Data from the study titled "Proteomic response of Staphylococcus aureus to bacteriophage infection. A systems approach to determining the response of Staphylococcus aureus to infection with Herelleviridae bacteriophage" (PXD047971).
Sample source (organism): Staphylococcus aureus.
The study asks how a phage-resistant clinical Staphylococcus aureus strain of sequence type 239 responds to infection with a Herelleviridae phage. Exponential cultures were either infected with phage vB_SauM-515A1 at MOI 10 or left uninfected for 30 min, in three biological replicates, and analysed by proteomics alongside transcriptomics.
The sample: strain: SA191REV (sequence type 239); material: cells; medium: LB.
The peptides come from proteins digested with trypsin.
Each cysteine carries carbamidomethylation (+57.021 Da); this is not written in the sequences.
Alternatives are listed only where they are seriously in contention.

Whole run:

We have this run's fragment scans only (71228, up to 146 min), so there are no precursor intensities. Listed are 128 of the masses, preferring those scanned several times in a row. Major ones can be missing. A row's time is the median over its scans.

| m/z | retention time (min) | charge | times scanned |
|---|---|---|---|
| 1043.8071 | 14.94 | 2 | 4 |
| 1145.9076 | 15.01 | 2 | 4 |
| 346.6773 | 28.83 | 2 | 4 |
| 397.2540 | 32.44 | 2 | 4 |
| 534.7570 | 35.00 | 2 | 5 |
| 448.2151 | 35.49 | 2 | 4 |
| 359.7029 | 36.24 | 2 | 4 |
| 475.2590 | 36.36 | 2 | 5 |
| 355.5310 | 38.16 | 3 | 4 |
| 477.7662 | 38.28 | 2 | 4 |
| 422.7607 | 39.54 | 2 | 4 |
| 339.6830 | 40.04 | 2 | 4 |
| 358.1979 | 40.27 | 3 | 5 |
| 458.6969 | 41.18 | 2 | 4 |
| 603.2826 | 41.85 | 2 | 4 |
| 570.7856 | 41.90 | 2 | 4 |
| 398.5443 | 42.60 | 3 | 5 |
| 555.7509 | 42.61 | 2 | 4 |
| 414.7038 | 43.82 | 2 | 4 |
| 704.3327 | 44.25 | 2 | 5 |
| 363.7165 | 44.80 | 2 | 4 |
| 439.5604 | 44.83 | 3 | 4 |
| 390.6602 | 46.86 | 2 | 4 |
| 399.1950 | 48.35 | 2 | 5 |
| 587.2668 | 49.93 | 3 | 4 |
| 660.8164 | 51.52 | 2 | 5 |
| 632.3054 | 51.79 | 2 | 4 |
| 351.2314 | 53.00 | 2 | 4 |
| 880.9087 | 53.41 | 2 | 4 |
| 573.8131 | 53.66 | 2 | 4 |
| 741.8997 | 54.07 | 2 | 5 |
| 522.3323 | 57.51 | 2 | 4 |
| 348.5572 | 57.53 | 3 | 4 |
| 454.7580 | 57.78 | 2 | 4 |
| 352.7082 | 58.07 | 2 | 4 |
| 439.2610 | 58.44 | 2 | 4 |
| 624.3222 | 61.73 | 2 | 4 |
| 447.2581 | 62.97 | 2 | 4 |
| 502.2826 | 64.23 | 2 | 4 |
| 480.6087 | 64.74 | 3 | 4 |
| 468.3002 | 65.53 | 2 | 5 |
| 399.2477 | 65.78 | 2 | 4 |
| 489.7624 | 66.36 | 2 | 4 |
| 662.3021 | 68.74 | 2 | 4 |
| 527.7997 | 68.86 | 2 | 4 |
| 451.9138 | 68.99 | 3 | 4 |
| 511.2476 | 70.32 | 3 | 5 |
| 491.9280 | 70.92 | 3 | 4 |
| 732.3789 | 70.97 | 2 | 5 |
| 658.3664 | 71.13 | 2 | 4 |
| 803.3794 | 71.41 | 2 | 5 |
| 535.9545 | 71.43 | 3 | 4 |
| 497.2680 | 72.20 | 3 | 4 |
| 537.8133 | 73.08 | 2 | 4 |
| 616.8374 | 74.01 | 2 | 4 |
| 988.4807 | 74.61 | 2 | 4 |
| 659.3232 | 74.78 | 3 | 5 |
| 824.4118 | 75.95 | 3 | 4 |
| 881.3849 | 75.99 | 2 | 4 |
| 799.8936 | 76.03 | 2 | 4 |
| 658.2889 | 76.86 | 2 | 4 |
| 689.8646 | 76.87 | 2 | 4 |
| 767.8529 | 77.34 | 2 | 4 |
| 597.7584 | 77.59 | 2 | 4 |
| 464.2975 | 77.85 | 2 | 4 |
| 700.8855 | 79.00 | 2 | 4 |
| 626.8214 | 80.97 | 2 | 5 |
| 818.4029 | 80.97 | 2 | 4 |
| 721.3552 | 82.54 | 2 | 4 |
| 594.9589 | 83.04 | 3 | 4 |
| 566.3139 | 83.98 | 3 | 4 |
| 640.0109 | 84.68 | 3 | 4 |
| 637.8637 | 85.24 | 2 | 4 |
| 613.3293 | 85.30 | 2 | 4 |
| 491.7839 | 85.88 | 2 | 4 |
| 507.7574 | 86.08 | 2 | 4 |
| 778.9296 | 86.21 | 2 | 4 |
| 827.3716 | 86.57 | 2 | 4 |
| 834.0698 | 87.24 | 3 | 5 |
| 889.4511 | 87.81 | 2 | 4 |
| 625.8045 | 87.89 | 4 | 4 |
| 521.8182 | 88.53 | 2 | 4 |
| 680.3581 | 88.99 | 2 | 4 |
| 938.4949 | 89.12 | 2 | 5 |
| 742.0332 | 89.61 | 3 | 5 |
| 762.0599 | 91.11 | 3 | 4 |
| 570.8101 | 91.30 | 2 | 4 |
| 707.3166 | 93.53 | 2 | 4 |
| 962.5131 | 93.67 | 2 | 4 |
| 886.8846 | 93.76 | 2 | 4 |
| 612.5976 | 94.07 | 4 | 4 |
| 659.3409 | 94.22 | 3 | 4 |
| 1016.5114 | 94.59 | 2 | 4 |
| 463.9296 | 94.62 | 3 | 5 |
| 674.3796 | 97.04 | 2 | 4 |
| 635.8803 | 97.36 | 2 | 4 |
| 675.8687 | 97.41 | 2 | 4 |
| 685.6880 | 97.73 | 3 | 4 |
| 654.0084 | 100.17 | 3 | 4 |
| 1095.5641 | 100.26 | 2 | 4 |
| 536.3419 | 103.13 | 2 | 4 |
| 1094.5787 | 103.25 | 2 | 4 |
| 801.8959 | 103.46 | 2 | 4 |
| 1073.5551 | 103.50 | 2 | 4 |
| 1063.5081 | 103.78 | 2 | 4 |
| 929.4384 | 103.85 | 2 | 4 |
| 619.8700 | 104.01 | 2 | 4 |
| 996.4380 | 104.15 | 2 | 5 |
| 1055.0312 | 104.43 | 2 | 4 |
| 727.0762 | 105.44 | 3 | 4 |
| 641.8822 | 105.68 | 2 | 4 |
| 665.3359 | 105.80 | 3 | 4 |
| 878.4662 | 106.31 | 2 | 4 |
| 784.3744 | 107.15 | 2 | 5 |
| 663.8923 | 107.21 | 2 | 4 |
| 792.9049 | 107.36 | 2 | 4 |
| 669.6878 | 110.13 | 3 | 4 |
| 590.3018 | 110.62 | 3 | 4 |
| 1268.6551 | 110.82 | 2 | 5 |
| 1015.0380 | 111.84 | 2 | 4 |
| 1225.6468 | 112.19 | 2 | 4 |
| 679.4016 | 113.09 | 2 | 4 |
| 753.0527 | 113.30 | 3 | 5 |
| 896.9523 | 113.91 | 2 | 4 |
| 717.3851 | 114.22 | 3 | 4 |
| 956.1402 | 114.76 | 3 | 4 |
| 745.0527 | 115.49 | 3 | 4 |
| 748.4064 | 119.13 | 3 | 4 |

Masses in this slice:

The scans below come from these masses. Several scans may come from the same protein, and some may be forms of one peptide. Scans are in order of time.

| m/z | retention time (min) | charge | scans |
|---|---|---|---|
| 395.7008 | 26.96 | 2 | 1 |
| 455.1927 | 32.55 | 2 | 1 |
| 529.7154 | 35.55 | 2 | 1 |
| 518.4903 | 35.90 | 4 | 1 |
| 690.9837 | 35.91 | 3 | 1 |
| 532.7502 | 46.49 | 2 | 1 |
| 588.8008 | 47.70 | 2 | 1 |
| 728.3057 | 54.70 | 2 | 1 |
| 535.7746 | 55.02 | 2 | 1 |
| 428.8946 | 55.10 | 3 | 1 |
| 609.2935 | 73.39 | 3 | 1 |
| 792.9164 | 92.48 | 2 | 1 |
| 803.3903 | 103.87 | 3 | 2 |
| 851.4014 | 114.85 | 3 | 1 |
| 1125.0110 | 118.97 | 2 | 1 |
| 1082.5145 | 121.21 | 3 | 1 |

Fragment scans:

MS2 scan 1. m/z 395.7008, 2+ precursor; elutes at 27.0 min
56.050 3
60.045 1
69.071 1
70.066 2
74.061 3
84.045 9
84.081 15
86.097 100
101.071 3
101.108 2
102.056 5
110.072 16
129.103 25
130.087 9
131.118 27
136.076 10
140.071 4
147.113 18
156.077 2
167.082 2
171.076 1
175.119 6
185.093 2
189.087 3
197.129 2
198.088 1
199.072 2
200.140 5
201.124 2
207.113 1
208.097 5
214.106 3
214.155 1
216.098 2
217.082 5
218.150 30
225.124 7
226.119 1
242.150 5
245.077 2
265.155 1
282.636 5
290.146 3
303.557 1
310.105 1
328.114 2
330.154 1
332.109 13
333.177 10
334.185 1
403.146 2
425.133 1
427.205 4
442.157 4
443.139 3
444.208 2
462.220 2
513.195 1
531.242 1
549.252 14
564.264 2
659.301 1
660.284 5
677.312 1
Peptide call: LQSEDAK 0.99
Fragment annotation:
- immonium L/I, 86.10
- y2, 218.15
- y1-H2O, 129.10
- y1, 147.11
- immonium K-NH3, 84.08
- y5, 549.25
- internal SED, 332.11
- y3, 333.18
- immonium E-H2O, 84.05
- y1-NH3, 130.09
- b2-NH3, 225.12
- internal SE, 217.08
- b2, 242.15
- y6-NH3, 660.28
- immonium E, 102.06
- y2-H2O, 200.14
- immonium Q, 101.07
- internal SE-CO, 189.09
- y4, 462.22
- y2-NH3, 201.12
- internal ED, 245.08
- internal SE-H2O, 199.07
- immonium K, 101.11
- internal QS, 216.10
- internal SEDA, 403.15
- y4-H2O, 444.21
- internal QS-H2O, 198.09
- y6-H2O, 659.30
- y6, 677.31
- a2, 214.16
- y6-H2O++, 330.15
- y5-H2O, 531.24
- immonium S, 60.05

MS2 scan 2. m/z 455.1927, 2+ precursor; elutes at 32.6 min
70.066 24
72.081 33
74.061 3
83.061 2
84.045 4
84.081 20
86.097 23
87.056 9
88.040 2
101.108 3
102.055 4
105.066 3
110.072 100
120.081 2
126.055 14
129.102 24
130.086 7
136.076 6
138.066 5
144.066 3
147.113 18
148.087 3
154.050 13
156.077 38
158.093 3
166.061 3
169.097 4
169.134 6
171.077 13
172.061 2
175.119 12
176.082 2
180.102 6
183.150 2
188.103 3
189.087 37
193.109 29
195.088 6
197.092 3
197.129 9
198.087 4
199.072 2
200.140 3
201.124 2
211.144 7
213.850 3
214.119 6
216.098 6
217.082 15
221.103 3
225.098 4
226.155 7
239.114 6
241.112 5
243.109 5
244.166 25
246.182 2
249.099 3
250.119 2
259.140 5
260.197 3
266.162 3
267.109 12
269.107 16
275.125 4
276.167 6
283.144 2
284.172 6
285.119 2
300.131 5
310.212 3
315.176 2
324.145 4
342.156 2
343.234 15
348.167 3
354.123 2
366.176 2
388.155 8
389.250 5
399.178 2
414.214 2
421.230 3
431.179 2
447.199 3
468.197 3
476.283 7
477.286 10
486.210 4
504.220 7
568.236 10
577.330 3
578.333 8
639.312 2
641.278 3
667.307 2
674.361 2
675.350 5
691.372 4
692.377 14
Peptide call: HMHGFGSH 0.90
Fragment annotation:
- immonium H, 110.07
- y1, 156.08
- b2, 269.11
- b3-H2O, 388.16
- y5, 504.22
- y2, 243.11
- a2, 241.11
- y1-H2O, 138.07
- y3, 300.13
- y5-H2O, 486.21
- y2-H2O, 225.10
- y6, 641.28
- y4, 447.20
- immonium F, 120.08
- internal HGFG, 399.18
- internal HGF, 342.16

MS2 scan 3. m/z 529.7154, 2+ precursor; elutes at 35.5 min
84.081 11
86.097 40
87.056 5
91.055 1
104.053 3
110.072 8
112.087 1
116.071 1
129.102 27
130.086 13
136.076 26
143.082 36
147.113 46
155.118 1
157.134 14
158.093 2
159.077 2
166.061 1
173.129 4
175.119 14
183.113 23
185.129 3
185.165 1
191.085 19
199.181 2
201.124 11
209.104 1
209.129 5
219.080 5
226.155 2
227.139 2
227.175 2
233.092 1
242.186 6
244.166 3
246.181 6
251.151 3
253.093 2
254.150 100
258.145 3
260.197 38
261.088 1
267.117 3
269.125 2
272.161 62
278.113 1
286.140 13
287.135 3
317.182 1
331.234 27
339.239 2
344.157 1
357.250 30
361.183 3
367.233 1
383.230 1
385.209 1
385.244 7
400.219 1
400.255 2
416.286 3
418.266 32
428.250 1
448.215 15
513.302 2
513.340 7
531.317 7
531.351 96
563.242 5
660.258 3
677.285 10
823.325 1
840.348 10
Peptide call: SMYNDSGER 0.90
Fragment annotation:
- immonium Y, 136.08
- a2, 191.09
- y4, 448.22
- y1, 175.12
- y7, 840.35
- y6, 677.29
- y5, 563.24
- b2, 219.08
- immonium N, 87.06
- immonium M, 104.05
- y6-NH3, 660.26
- y2-NH3, 287.14
- y3, 361.18
- y1-NH3, 158.09
- immonium R-NH3, 112.09
- y7-NH3, 823.33
- y3-NH3, 344.16

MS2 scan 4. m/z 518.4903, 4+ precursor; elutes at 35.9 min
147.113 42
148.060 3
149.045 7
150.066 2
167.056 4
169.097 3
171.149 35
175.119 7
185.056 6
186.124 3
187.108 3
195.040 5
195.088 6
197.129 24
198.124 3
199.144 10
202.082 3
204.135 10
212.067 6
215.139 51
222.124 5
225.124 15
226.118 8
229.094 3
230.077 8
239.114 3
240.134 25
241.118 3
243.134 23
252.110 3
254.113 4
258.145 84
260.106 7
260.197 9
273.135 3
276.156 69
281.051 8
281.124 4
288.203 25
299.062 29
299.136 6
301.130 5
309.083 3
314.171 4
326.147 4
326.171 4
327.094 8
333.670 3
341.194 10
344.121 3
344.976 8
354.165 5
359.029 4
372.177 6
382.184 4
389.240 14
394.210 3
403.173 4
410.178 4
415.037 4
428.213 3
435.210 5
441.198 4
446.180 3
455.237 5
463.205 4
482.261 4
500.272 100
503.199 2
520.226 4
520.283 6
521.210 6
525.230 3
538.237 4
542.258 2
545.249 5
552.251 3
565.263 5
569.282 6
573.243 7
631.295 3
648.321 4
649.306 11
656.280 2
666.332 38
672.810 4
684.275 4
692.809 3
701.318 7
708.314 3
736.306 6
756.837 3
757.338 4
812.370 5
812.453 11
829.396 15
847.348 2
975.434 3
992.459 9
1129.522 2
Peptide call: VVDNNQGGGTHYYPNNHGK 0.99
Fragment annotation:
- y1, 147.11
- y6, 666.33
- a2, 171.15
- y7, 829.40
- y6-NH3, 649.31
- y2, 204.14
- b2, 199.14
- y3, 341.19
- y8, 992.46
- y13++, 701.32
- y5, 569.28
- y4, 455.24
- y7-NH3, 812.37
- y9++, 565.26
- y12++, 672.81
- b3, 314.17
- internal PNN, 326.15
- internal PNNHG, 520.23
- internal PNNH, 463.21
- y14-NH3++ 13C, 757.34
- y6++, 333.67
- y14-NH3++, 756.84
- internal DNN, 344.12
- y2-H2O, 186.12
- y8-NH3, 975.43
- y13-NH3++, 692.81
- y5-NH3, 552.25
- b4, 428.21
- y2-NH3, 187.11
- b5-NH3, 525.23
- y9, 1129.52
- b5, 542.26

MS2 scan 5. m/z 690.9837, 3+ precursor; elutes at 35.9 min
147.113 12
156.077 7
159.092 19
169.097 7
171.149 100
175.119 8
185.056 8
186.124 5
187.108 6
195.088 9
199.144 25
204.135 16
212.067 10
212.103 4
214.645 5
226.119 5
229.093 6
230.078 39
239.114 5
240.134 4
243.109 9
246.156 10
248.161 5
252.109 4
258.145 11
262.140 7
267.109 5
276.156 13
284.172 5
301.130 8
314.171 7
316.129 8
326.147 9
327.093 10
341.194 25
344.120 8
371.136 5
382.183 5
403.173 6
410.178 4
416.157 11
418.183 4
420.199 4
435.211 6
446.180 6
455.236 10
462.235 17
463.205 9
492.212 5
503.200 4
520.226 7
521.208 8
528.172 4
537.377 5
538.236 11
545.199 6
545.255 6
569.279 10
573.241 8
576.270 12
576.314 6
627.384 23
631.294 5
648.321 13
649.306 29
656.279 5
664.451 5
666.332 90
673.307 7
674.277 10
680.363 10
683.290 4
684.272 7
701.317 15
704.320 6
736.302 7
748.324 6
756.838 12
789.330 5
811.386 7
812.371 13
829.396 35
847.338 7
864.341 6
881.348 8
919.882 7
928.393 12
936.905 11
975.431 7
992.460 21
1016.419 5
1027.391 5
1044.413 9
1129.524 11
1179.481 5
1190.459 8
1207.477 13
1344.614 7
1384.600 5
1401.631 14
Same neutral mass as scan 4, in a different charge state and at about the same time. Recurring here: scan 4's y3, y4, y5, y6, y7, y8, y9 and y13++.
Peptide call: VVDNNQGGGTHYYPNNHGK 0.99
Fragment annotation:
- a2, 171.15
- y6, 666.33
- internal DN, 230.08
- y7, 829.40
- y6-NH3, 649.31
- y3, 341.19
- b2, 199.14
- y8, 992.46
- y2, 204.14
- y13++, 701.32
- y13, 1401.63
- y7-NH3, 812.37
- y14-NH3++, 756.84
- y1, 147.11
- y17-NH3++, 928.39
- y9, 1129.52
- y17++, 936.91
- y4, 455.24
- y5, 569.28
- internal PNNH, 463.21
- internal PNN, 326.15
- internal NQ, 243.11
- internal HG, 195.09
- internal DNN, 344.12
- internal HY, 301.13
- y8-NH3, 975.43
- b3, 314.17
- y12, 1344.61
- internal PNNHG, 520.23
- y2-NH3, 187.11
- internal NN, 229.09
- y13-NH3, 1384.60
- y2-H2O, 186.12
- internal TH, 239.11
- internal NH, 252.11
- internal PN, 212.10

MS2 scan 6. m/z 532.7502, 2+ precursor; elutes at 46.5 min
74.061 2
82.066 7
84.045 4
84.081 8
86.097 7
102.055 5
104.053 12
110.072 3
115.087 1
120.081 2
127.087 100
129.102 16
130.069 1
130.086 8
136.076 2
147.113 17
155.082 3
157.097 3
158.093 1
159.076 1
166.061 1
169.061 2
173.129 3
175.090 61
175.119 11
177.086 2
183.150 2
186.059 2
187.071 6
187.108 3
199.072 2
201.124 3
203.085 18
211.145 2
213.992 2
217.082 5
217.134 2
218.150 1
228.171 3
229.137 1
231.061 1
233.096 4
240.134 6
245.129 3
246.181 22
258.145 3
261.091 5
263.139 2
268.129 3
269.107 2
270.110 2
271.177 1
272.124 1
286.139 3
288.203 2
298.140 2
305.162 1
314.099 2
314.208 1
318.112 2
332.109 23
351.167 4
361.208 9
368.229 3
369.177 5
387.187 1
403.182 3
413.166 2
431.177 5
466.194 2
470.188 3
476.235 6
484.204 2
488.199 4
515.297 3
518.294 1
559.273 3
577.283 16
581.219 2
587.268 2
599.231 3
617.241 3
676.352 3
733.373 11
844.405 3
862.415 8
Peptide call: AMEGVTDDVK 0.99
Fragment annotation:
- a2, 175.09
- internal TDD, 332.11
- y2, 246.18
- b2, 203.09
- y1, 147.11
- y5, 577.28
- y1-H2O, 129.10
- immonium M, 104.05
- y7, 733.37
- y3, 361.21
- immonium K-NH3, 84.08
- y1-NH3, 130.09
- y8, 862.42
- y4, 476.24
- internal GVT-H2O, 240.13
- immonium E, 102.06
- internal VTDD, 431.18
- immonium E-H2O, 84.05
- internal GVT, 258.15
- internal EGV, 286.14
- y6, 676.35
- y2-H2O, 228.17
- y8-H2O, 844.41
- internal EGV-H2O, 268.13
- y5-H2O, 559.27
- immonium T, 74.06
- internal MEG, 318.11
- internal TDD-H2O, 314.10
- internal EGVT, 387.19

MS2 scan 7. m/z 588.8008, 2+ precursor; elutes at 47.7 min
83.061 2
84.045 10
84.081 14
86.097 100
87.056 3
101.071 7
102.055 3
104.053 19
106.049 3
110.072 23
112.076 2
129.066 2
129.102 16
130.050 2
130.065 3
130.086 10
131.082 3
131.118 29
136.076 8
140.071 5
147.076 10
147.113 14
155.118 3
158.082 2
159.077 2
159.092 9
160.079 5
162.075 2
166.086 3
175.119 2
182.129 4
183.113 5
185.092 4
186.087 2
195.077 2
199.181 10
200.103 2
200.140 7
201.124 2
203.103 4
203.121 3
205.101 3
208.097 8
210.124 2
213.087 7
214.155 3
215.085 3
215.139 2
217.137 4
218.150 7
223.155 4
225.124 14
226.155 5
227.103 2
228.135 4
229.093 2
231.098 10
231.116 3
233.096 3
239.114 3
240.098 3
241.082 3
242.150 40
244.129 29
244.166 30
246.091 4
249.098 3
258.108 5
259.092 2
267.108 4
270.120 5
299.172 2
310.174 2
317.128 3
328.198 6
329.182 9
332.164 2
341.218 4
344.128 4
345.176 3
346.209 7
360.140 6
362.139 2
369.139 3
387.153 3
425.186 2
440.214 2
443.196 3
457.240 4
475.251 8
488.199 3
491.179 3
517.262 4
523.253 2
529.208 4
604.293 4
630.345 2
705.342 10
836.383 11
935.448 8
Peptide call: IQVMTEEQAK 0.99
Fragment annotation:
- immonium L/I, 86.10
- b2, 242.15
- immonium M, 104.05
- y1-H2O, 129.10
- y1, 147.11
- immonium K-NH3, 84.08
- b2-NH3, 225.12
- y7, 836.38
- immonium E-H2O, 84.05
- y1-NH3, 130.09
- y6, 705.34
- y3-NH3, 329.18
- y4, 475.25
- y8, 935.45
- immonium Q, 101.07
- y2-H2O, 200.14
- y3, 346.21
- y2, 218.15
- y3-H2O, 328.20
- internal TEE, 360.14
- y5, 604.29
- b3, 341.22
- internal MTE-H2O, 344.13
- y4-H2O, 457.24
- immonium E, 102.06
- internal MTEE, 491.18
- internal TEEQ, 488.20
- internal EEQ, 387.15
- internal EEQ-H2O, 369.14
- a2, 214.16
- y9-H2O++, 523.25
- y2-NH3, 201.12
- internal VMT, 332.16
- internal MTE, 362.14

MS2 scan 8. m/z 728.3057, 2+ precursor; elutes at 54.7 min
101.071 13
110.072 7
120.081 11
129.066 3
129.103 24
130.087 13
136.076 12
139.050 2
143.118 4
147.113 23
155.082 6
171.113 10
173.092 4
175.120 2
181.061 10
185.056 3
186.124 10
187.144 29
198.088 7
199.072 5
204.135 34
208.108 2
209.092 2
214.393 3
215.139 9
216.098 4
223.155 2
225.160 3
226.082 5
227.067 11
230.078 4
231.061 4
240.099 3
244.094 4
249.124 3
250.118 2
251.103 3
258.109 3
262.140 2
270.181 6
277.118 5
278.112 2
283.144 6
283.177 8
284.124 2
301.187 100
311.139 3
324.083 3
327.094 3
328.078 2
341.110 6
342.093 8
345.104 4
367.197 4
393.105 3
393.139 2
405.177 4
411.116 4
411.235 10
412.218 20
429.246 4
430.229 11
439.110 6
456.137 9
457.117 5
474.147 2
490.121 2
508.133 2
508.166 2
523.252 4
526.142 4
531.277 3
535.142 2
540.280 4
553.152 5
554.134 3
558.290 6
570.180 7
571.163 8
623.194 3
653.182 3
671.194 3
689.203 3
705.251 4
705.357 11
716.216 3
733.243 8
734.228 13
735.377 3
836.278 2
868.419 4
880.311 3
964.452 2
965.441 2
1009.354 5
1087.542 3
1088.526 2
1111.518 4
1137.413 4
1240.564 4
Peptide call: QDDDNYFEQPGK 0.99
Fragment annotation:
- y3, 301.19
- y2, 204.14
- y1-H2O, 129.10
- y1, 147.11
- y4-NH3, 412.22
- b6-NH3, 734.23
- a1, 101.07
- y1-NH3, 130.09
- immonium Y, 136.08
- b2-NH3, 227.07
- immonium F, 120.08
- y6, 705.36
- y4-H2O, 411.24
- y2-H2O, 186.12
- b4-H2O, 456.14
- y3-H2O, 283.18
- b6-H2O, 733.24
- b5-NH3, 571.16
- b3-NH3, 342.09
- b5-H2O, 570.18
- b3-H2O, 341.11
- internal PG, 155.08
- y5, 558.29
- internal YF-CO, 283.14
- b8-H2O, 1009.35
- internal FE, 277.12
- b2-H2O, 226.08
- b4-NH3, 457.12
- internal DD, 231.06
- internal FEQ, 405.18
- internal DN, 230.08
- internal DDN, 345.10
- b9-H2O, 1137.41
- a2, 216.10
- y7, 868.42
- y5-H2O, 540.28
- b2, 244.09
- y4, 429.25
- internal FE-CO, 249.12
- b7-H2O, 880.31
- internal EQ-H2O, 240.10
- internal YF, 311.14
- internal EQ, 258.11
- internal NY-CO, 250.12
- internal DNY, 393.14
- y8-H2O, 964.45
- internal DDNY, 508.17
- internal NY, 278.11
- b4, 474.15
- y8-NH3, 965.44
Probably co-isolated: VAVVGQSGNLTPADK, 2+, precursor 728.39. Ions: b2 171.11, y2 262.14, b3 270.18, y4 430.23, y5 531.28, y11 1087.54

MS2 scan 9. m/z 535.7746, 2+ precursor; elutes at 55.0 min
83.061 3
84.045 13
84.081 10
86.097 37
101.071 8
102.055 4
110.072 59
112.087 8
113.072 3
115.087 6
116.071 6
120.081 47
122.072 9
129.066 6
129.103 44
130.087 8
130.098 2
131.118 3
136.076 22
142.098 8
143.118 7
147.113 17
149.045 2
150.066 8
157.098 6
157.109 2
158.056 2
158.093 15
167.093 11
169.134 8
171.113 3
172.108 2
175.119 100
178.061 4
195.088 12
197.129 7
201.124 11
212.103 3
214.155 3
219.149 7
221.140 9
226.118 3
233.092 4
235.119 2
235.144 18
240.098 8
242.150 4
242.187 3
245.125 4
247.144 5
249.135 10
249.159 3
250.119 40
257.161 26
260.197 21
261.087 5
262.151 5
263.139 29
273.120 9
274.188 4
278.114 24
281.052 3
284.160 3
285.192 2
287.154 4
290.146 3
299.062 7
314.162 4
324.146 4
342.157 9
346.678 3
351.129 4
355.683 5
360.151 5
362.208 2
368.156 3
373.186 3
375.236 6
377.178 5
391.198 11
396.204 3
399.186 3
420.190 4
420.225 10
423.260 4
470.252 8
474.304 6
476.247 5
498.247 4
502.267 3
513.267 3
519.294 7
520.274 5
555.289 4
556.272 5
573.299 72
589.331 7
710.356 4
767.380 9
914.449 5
Peptide call: GVFGHPVSDR 0.99
Fragment annotation:
- y1, 175.12
- y5, 573.30
- immonium H, 110.07
- immonium F, 120.08
- a2, 129.10
- y1-NH3, 158.09
- internal GH, 195.09
- internal GH-CO, 167.09
- internal FGH, 342.16
- y7, 767.38
- y2-NH3, 273.12
- a5, 470.25
- internal PV-CO, 169.13
- immonium R-NH3, 112.09
- internal PV, 197.13
- internal VF-CO, 219.15
- b2, 157.10
- y3-NH3, 360.15
- y5-NH3, 556.27
- y3, 377.18
- y8, 914.45
- y6++, 355.68
- internal VF, 247.14
- y4, 476.25
- y6, 710.36
- y5-H2O, 555.29
- y5++, 287.15
- b5, 498.25
- y2, 290.15
- internal PVSD, 399.19
- y6-H2O++, 346.68
- internal PVS, 284.16
- internal HP, 235.12
- y1-H2O, 157.11

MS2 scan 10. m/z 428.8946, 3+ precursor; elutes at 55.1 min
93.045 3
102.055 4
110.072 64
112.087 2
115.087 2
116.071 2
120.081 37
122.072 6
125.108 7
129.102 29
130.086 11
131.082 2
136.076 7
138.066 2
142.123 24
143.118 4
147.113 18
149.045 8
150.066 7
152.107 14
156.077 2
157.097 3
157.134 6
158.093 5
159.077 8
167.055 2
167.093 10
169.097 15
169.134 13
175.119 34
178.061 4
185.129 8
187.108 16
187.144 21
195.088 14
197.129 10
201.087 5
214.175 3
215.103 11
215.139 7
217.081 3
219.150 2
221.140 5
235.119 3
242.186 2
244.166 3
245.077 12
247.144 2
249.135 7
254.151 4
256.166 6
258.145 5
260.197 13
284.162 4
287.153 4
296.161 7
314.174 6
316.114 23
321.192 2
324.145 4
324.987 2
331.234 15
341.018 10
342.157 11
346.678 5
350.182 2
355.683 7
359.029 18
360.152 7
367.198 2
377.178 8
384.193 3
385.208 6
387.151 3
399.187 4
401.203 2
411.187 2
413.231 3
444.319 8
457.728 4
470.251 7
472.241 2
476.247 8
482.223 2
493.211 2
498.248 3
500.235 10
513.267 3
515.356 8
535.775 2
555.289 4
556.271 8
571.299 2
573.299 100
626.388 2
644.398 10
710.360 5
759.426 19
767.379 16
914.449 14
Relative to scan 9, this peptide measures about 214.13 Da heavier. The peaks in common include scan 9's y3, y4, y5, y5++, y6, y6++, y7 and y8.
Peptide call: LTGVFGHPVSDR 0.99
Fragment annotation:
- y5, 573.30
- immonium H, 110.07
- immonium F, 120.08
- y1, 175.12
- internal GV-CO, 129.10
- a2, 187.14
- y7, 767.38
- internal VS, 187.11
- internal VS-H2O, 169.10
- y8, 914.45
- internal GH, 195.09
- internal FGH, 342.16
- b2-H2O, 197.13
- internal GH-CO, 167.09
- y5-NH3, 556.27
- y3, 377.18
- internal TG, 159.08
- y4, 476.25
- y3-NH3, 360.15
- y6++, 355.68
- b2, 215.14
- y6, 710.36
- internal TGV, 258.15
- y6-H2O++, 346.68
- y1-NH3, 158.09
- y8++, 457.73
- y5++, 287.15
- internal PVSD, 399.19
- y5-H2O, 555.29
- b3-H2O, 254.15
- internal PVS, 284.16
- y7++, 384.19
- a3, 244.17
- internal HP, 235.12
- internal GV, 157.10
- internal VF, 247.14
- internal TG-CO, 131.08
- immonium R-NH3, 112.09
- y10++, 535.78
- internal VF-CO, 219.15
Probably co-isolated: VDEALALK, 2+, precursor 429.75. Ions: y1 147.11, b2 215.10, y2 260.20, y3 331.23, y4 444.32, y5 515.36, y6 644.40, y7 759.43

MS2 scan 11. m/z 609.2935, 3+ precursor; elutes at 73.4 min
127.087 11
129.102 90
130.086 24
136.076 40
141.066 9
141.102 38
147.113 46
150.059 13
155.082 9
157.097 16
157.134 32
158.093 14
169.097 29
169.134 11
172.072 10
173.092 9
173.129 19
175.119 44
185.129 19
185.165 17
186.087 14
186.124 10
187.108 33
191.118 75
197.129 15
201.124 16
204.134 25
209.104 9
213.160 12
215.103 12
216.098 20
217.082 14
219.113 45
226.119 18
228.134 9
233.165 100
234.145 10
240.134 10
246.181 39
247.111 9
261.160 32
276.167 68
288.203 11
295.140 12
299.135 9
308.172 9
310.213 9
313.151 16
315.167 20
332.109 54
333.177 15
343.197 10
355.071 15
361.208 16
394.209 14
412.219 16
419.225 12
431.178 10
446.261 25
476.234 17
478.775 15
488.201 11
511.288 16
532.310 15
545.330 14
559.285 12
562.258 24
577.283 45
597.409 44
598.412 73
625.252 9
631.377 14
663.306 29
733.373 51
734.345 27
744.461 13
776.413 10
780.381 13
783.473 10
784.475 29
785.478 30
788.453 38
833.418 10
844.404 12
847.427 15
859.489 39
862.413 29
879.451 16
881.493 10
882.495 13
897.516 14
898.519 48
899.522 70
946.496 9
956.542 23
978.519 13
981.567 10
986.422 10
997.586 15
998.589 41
Compared with scan 6, this peptide measures about 761.37 Da heavier. Shared peaks include that scan's y1, y2, y3, y4, y5, y7 and y8.
Peptide call: IFTNTANAMEGVTDDVK 0.99
Fragment annotation:
- a2, 233.17
- y1-H2O, 129.10
- y7, 733.37
- y1, 147.11
- y5, 577.28
- y2, 246.18
- b2, 261.16
- y8, 862.41
- y1-NH3, 130.09
- y4, 476.23
- y3, 361.21
- y8-H2O, 844.40
- b5-H2O, 559.29
- b8, 833.42
- y3-H2O, 343.20
Probably co-isolated: GVMNGIHAVVLATGNDTR, 3+, precursor 608.98. Ions: b2 157.10, y1 175.12, y2 276.17, y5 562.26, y6 663.31, y7 734.35, b8 780.38, y8 847.43, b9 879.45, y9 946.50, b10 978.52

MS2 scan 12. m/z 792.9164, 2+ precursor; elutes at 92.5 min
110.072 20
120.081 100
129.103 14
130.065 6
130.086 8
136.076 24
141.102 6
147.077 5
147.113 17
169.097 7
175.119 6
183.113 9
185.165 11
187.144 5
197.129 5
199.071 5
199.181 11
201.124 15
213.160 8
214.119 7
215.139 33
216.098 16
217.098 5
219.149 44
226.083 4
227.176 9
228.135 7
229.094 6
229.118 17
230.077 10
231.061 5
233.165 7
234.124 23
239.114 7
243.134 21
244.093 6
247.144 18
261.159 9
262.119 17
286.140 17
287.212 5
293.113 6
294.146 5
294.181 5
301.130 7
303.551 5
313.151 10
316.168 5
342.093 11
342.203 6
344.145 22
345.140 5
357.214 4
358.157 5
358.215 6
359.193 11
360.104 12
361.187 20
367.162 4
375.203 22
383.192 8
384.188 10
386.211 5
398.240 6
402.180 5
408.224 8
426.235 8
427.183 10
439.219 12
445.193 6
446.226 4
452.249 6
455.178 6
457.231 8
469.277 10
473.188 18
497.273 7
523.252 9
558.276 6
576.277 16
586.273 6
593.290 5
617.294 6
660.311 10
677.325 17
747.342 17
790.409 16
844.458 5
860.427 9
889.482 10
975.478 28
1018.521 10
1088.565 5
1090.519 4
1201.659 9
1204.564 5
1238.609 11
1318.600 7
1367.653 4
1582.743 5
Peptide call: APTNIIPGLDFSPDK 0.95
Fragment annotation:
- immonium F, 120.08
- y9, 975.48
- y1, 147.11
- internal GLD, 286.14
- y1-H2O, 129.10
- y3, 359.19
- b4, 384.19
- a5, 469.28
- internal PTN, 313.15
- y11, 1201.66
- internal PTNI, 426.24
- y1-NH3, 130.09
- internal PGLD, 383.19
- b2, 169.10
- b5, 497.27
- a2, 141.10
- internal PGLDFS, 617.29
- y10, 1088.57
- y5, 593.29
- y4, 446.23
- b4-NH3, 367.16

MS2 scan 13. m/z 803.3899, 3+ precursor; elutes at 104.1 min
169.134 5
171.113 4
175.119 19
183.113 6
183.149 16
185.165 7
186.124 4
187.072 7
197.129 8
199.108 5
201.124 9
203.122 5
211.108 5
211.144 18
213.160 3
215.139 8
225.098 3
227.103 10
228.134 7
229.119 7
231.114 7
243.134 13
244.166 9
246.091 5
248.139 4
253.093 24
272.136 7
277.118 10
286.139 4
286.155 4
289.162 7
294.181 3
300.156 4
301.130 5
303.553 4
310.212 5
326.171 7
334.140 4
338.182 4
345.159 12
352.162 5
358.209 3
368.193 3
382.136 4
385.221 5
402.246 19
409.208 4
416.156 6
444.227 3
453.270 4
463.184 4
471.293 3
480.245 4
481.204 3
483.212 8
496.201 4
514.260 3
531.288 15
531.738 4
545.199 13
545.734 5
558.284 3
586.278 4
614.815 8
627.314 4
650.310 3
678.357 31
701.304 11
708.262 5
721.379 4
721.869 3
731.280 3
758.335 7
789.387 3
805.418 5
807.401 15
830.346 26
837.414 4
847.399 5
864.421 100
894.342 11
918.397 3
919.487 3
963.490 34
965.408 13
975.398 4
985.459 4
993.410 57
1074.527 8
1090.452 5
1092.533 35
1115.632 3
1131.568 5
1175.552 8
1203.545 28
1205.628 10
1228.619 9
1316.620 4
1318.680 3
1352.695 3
Peptide call: VWYHDEYPLIEVGEFELNR 0.99
Fragment annotation:
- y7, 864.42
- b7, 993.41
- y9, 1092.53
- y8, 963.49
- y5, 678.36
- b9, 1203.55
- b6, 830.35
- internal HD, 253.09
- y3, 402.25
- y1, 175.12
- internal PL, 211.14
- internal PL-CO, 183.15
- y6, 807.40
- y4, 531.29
- internal YHDE, 545.20
- internal IE, 243.13
- b5, 701.30
- internal EF, 277.12
- internal EV-CO, 201.12
- internal IE-CO, 215.14
- y9-H2O, 1074.53
- a9, 1175.55
- internal GE, 187.07
- y2, 289.16
- y2-NH3, 272.14
- internal LN, 228.13
- internal EV, 229.12
- internal YHD, 416.16
- internal EV-H2O, 211.11
- y7-NH3, 847.40
- b8++, 545.73
- internal YH, 301.13
- y3-NH3, 385.22
- internal EVG, 286.14
- b4, 586.28
- b2, 286.16
- internal HDE, 382.14
- b7-H2O, 975.40
- internal GEF, 334.14
- internal GEFE, 463.18
- b10, 1316.62
- internal PLIE, 453.27
- internal HD-CO, 225.10
- y4-NH3, 514.26
- y6-H2O, 789.39
- a4, 558.28
Probably co-isolated: VMNVPIVPEVTPPDGLYDINPK, 3+, precursor 803.09. Ions: b2 231.11, y2 244.17, b3 345.16, y3 358.21, b4 444.23, y4 471.29, y8 919.49, y10 1131.57, y11 1228.62

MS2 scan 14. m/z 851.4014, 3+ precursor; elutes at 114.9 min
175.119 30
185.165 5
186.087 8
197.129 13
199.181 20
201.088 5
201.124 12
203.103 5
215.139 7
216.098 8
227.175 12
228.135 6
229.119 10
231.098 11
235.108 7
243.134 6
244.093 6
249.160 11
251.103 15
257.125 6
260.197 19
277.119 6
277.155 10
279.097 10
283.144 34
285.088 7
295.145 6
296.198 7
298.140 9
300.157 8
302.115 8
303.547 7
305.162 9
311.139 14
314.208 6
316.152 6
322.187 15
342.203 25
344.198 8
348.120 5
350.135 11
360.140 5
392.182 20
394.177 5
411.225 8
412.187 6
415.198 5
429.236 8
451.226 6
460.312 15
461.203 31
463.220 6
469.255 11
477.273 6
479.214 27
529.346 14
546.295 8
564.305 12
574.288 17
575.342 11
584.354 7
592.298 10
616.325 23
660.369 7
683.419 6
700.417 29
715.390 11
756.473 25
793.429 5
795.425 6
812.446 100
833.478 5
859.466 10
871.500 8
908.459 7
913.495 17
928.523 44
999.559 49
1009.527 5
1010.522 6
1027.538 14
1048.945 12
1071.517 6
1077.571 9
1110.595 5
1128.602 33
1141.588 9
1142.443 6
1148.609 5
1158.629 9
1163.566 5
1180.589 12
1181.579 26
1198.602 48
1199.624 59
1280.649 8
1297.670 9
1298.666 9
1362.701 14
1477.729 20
Peptide call: FYTEEGNWDLVGNNTPVFFFR 0.99
Fragment annotation:
- y6, 812.45
- y10, 1198.60
- a2, 283.14
- y1, 175.12
- y10-NH3, 1181.58
- y4, 616.33
- y7, 913.50
- y2, 322.19
- b2, 311.14
- y8, 1027.54
- y10-H2O, 1180.59
- y5, 715.39
- y3, 469.26
- y11 13C, 1298.67
- y11, 1297.67
- y2-NH3, 305.16
- y9, 1141.59
- y11-NH3, 1280.65
- internal PVF, 344.20
- y6-NH3, 795.43
- b3, 412.19
- b9, 1142.44
- b3-H2O, 394.18
- y8-H2O, 1009.53
- internal TEE, 360.14
- internal WDL, 415.20

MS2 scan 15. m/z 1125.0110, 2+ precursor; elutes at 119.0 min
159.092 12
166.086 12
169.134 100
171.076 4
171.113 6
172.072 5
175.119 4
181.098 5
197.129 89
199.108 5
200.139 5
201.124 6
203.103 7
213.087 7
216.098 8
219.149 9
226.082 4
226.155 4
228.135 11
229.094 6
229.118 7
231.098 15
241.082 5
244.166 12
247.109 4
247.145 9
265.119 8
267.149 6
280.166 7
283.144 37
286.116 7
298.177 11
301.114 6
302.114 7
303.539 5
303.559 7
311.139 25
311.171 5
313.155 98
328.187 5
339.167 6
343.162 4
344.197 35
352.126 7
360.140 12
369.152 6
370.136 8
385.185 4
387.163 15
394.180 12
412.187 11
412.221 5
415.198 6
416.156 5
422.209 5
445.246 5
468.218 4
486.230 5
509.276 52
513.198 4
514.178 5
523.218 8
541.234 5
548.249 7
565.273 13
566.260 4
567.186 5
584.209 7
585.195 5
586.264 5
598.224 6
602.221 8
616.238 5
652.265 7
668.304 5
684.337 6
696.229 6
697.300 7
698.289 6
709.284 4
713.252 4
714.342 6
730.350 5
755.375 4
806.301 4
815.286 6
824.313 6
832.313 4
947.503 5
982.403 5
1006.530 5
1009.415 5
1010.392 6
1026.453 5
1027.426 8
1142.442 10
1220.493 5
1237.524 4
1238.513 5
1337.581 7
Relative to scan 14, this peptide measures about 303.17 Da lighter. Shared peaks include scan 14's b2, b3 and b9. Shifted by that mass: that scan's y4 to 313.16 (y2 here), y5 to 412.22 (y3 here), y6 to 509.28 (y4 here).
Peptide call: FYTEEGNWDLVGNNTPVFF 0.99
Fragment annotation:
- y2, 313.16
- y4, 509.28
- a2, 283.14
- internal PVF, 344.20
- b2, 311.14
- internal GNNT, 387.16
- b3-H2O, 394.18
- y1, 166.09
- immonium W, 159.09
- internal TEE, 360.14
- b3, 412.19
- internal TPV, 298.18
- b9, 1142.44
- b8, 1027.43
- b4-H2O, 523.22
- b11-NH3, 1337.58
- b5-H2O, 652.27
- internal GNN, 286.12
- internal TPV-H2O, 280.17
- internal WDL, 415.20
- internal EGN, 301.11
- b8-NH3, 1010.39
- b7-NH3, 824.31
- y3, 412.22
- internal DLV, 328.19
- b4, 541.23
- internal NWD, 416.16
- b8-H2O, 1009.42
- internal TPVF, 445.25
- internal VGNN, 385.19
- b10-H2O, 1237.52
- b6-H2O, 709.28

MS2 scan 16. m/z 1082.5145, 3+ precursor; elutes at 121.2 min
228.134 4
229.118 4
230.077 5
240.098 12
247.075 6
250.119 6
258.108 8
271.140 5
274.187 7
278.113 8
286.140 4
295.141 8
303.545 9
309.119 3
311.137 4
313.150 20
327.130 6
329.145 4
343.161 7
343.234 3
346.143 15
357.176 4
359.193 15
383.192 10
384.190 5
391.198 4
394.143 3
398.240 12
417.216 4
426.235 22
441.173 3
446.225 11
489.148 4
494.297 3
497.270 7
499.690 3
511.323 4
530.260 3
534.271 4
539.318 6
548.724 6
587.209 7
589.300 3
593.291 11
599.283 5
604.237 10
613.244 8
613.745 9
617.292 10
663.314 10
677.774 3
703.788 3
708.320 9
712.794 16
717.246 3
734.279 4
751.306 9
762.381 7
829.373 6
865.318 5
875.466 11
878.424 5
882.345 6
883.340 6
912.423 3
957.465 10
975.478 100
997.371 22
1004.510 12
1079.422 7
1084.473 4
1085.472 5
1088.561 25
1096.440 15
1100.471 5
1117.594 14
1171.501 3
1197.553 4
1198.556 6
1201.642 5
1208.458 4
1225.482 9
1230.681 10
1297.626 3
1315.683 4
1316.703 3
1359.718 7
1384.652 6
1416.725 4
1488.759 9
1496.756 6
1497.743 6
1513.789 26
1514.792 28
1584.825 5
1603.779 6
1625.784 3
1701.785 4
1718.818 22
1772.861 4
Peptide call: NPDNYFMDVEQVAFASTNIIPGLDFSPDK via the M+1 peak 0.98
Fragment annotation:
- y9, 975.48
- y10, 1088.56
- b8, 997.37
- y3, 359.19
- internal MDV, 346.14
- b9, 1096.44
- y5, 593.29
- y4, 446.23
- b5, 604.24
- internal PGLDFS, 617.29
- y9-H2O, 957.47
- internal PGLD, 383.19
- y6, 708.32
- b6, 751.31
- b10, 1225.48
- b9-NH3, 1079.42
- b5-NH3, 587.21
- b7, 882.35
- b3, 327.13
- y11, 1201.64
- b7-NH3, 865.32
- y8, 878.42
- b10-NH3, 1208.46
- internal VEQ, 357.18
- y13, 1416.73
- y12, 1315.68
- internal GLD, 286.14
- b6-NH3, 734.28
- internal PGLDF, 530.26
- internal FMD, 394.14
- b3-H2O, 309.12
- b4, 441.17

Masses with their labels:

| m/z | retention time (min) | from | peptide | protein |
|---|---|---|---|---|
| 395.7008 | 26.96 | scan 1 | LQSEDAK | katA |
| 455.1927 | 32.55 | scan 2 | HMHGFGSH | katA (or a close relative) |
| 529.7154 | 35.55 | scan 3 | SMYNDSGER | katA (or a close relative) |
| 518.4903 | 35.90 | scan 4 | VVDNNQGGGTHYYPNNHGK | katA (or a close relative) |
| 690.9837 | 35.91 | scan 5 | VVDNNQGGGTHYYPNNHGK | katA (or a close relative) |
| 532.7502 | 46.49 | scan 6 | AMEGVTDDVK | katA |
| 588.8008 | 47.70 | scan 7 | IQVMTEEQAK | katA (or a close relative) |
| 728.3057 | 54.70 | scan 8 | QDDDNYFEQPGK | katA (or a close relative) |
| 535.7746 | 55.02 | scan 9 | GVFGHPVSDR | katA (or a close relative) |
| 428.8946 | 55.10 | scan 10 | LTGVFGHPVSDR | katA (or a close relative) |
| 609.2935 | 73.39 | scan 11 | IFTNTANAMEGVTDDVK | katA |
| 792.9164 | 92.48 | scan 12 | APTNIIPGLDFSPDK | katA |
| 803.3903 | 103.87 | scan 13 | VWYHDEYPLIEVGEFELNR | katA (or a close relative) |
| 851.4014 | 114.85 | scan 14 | FYTEEGNWDLVGNNTPVFFFR | katA (or a close relative) |
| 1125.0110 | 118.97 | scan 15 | FYTEEGNWDLVGNNTPVFF | katA (or a close relative) |
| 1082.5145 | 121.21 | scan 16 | NPDNYFMDVEQVAFASTNIIPGLDFSPDK via the M+1 peak | a variant or close relative of katA |

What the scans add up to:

- Scans 1, 2, 3, 4, 5, 6, 7, 8, 9, 10, 11, 12, 13, 14, 15 and 16: 15 peptides of Catalase (katA, Q99UE2) or of its close relatives.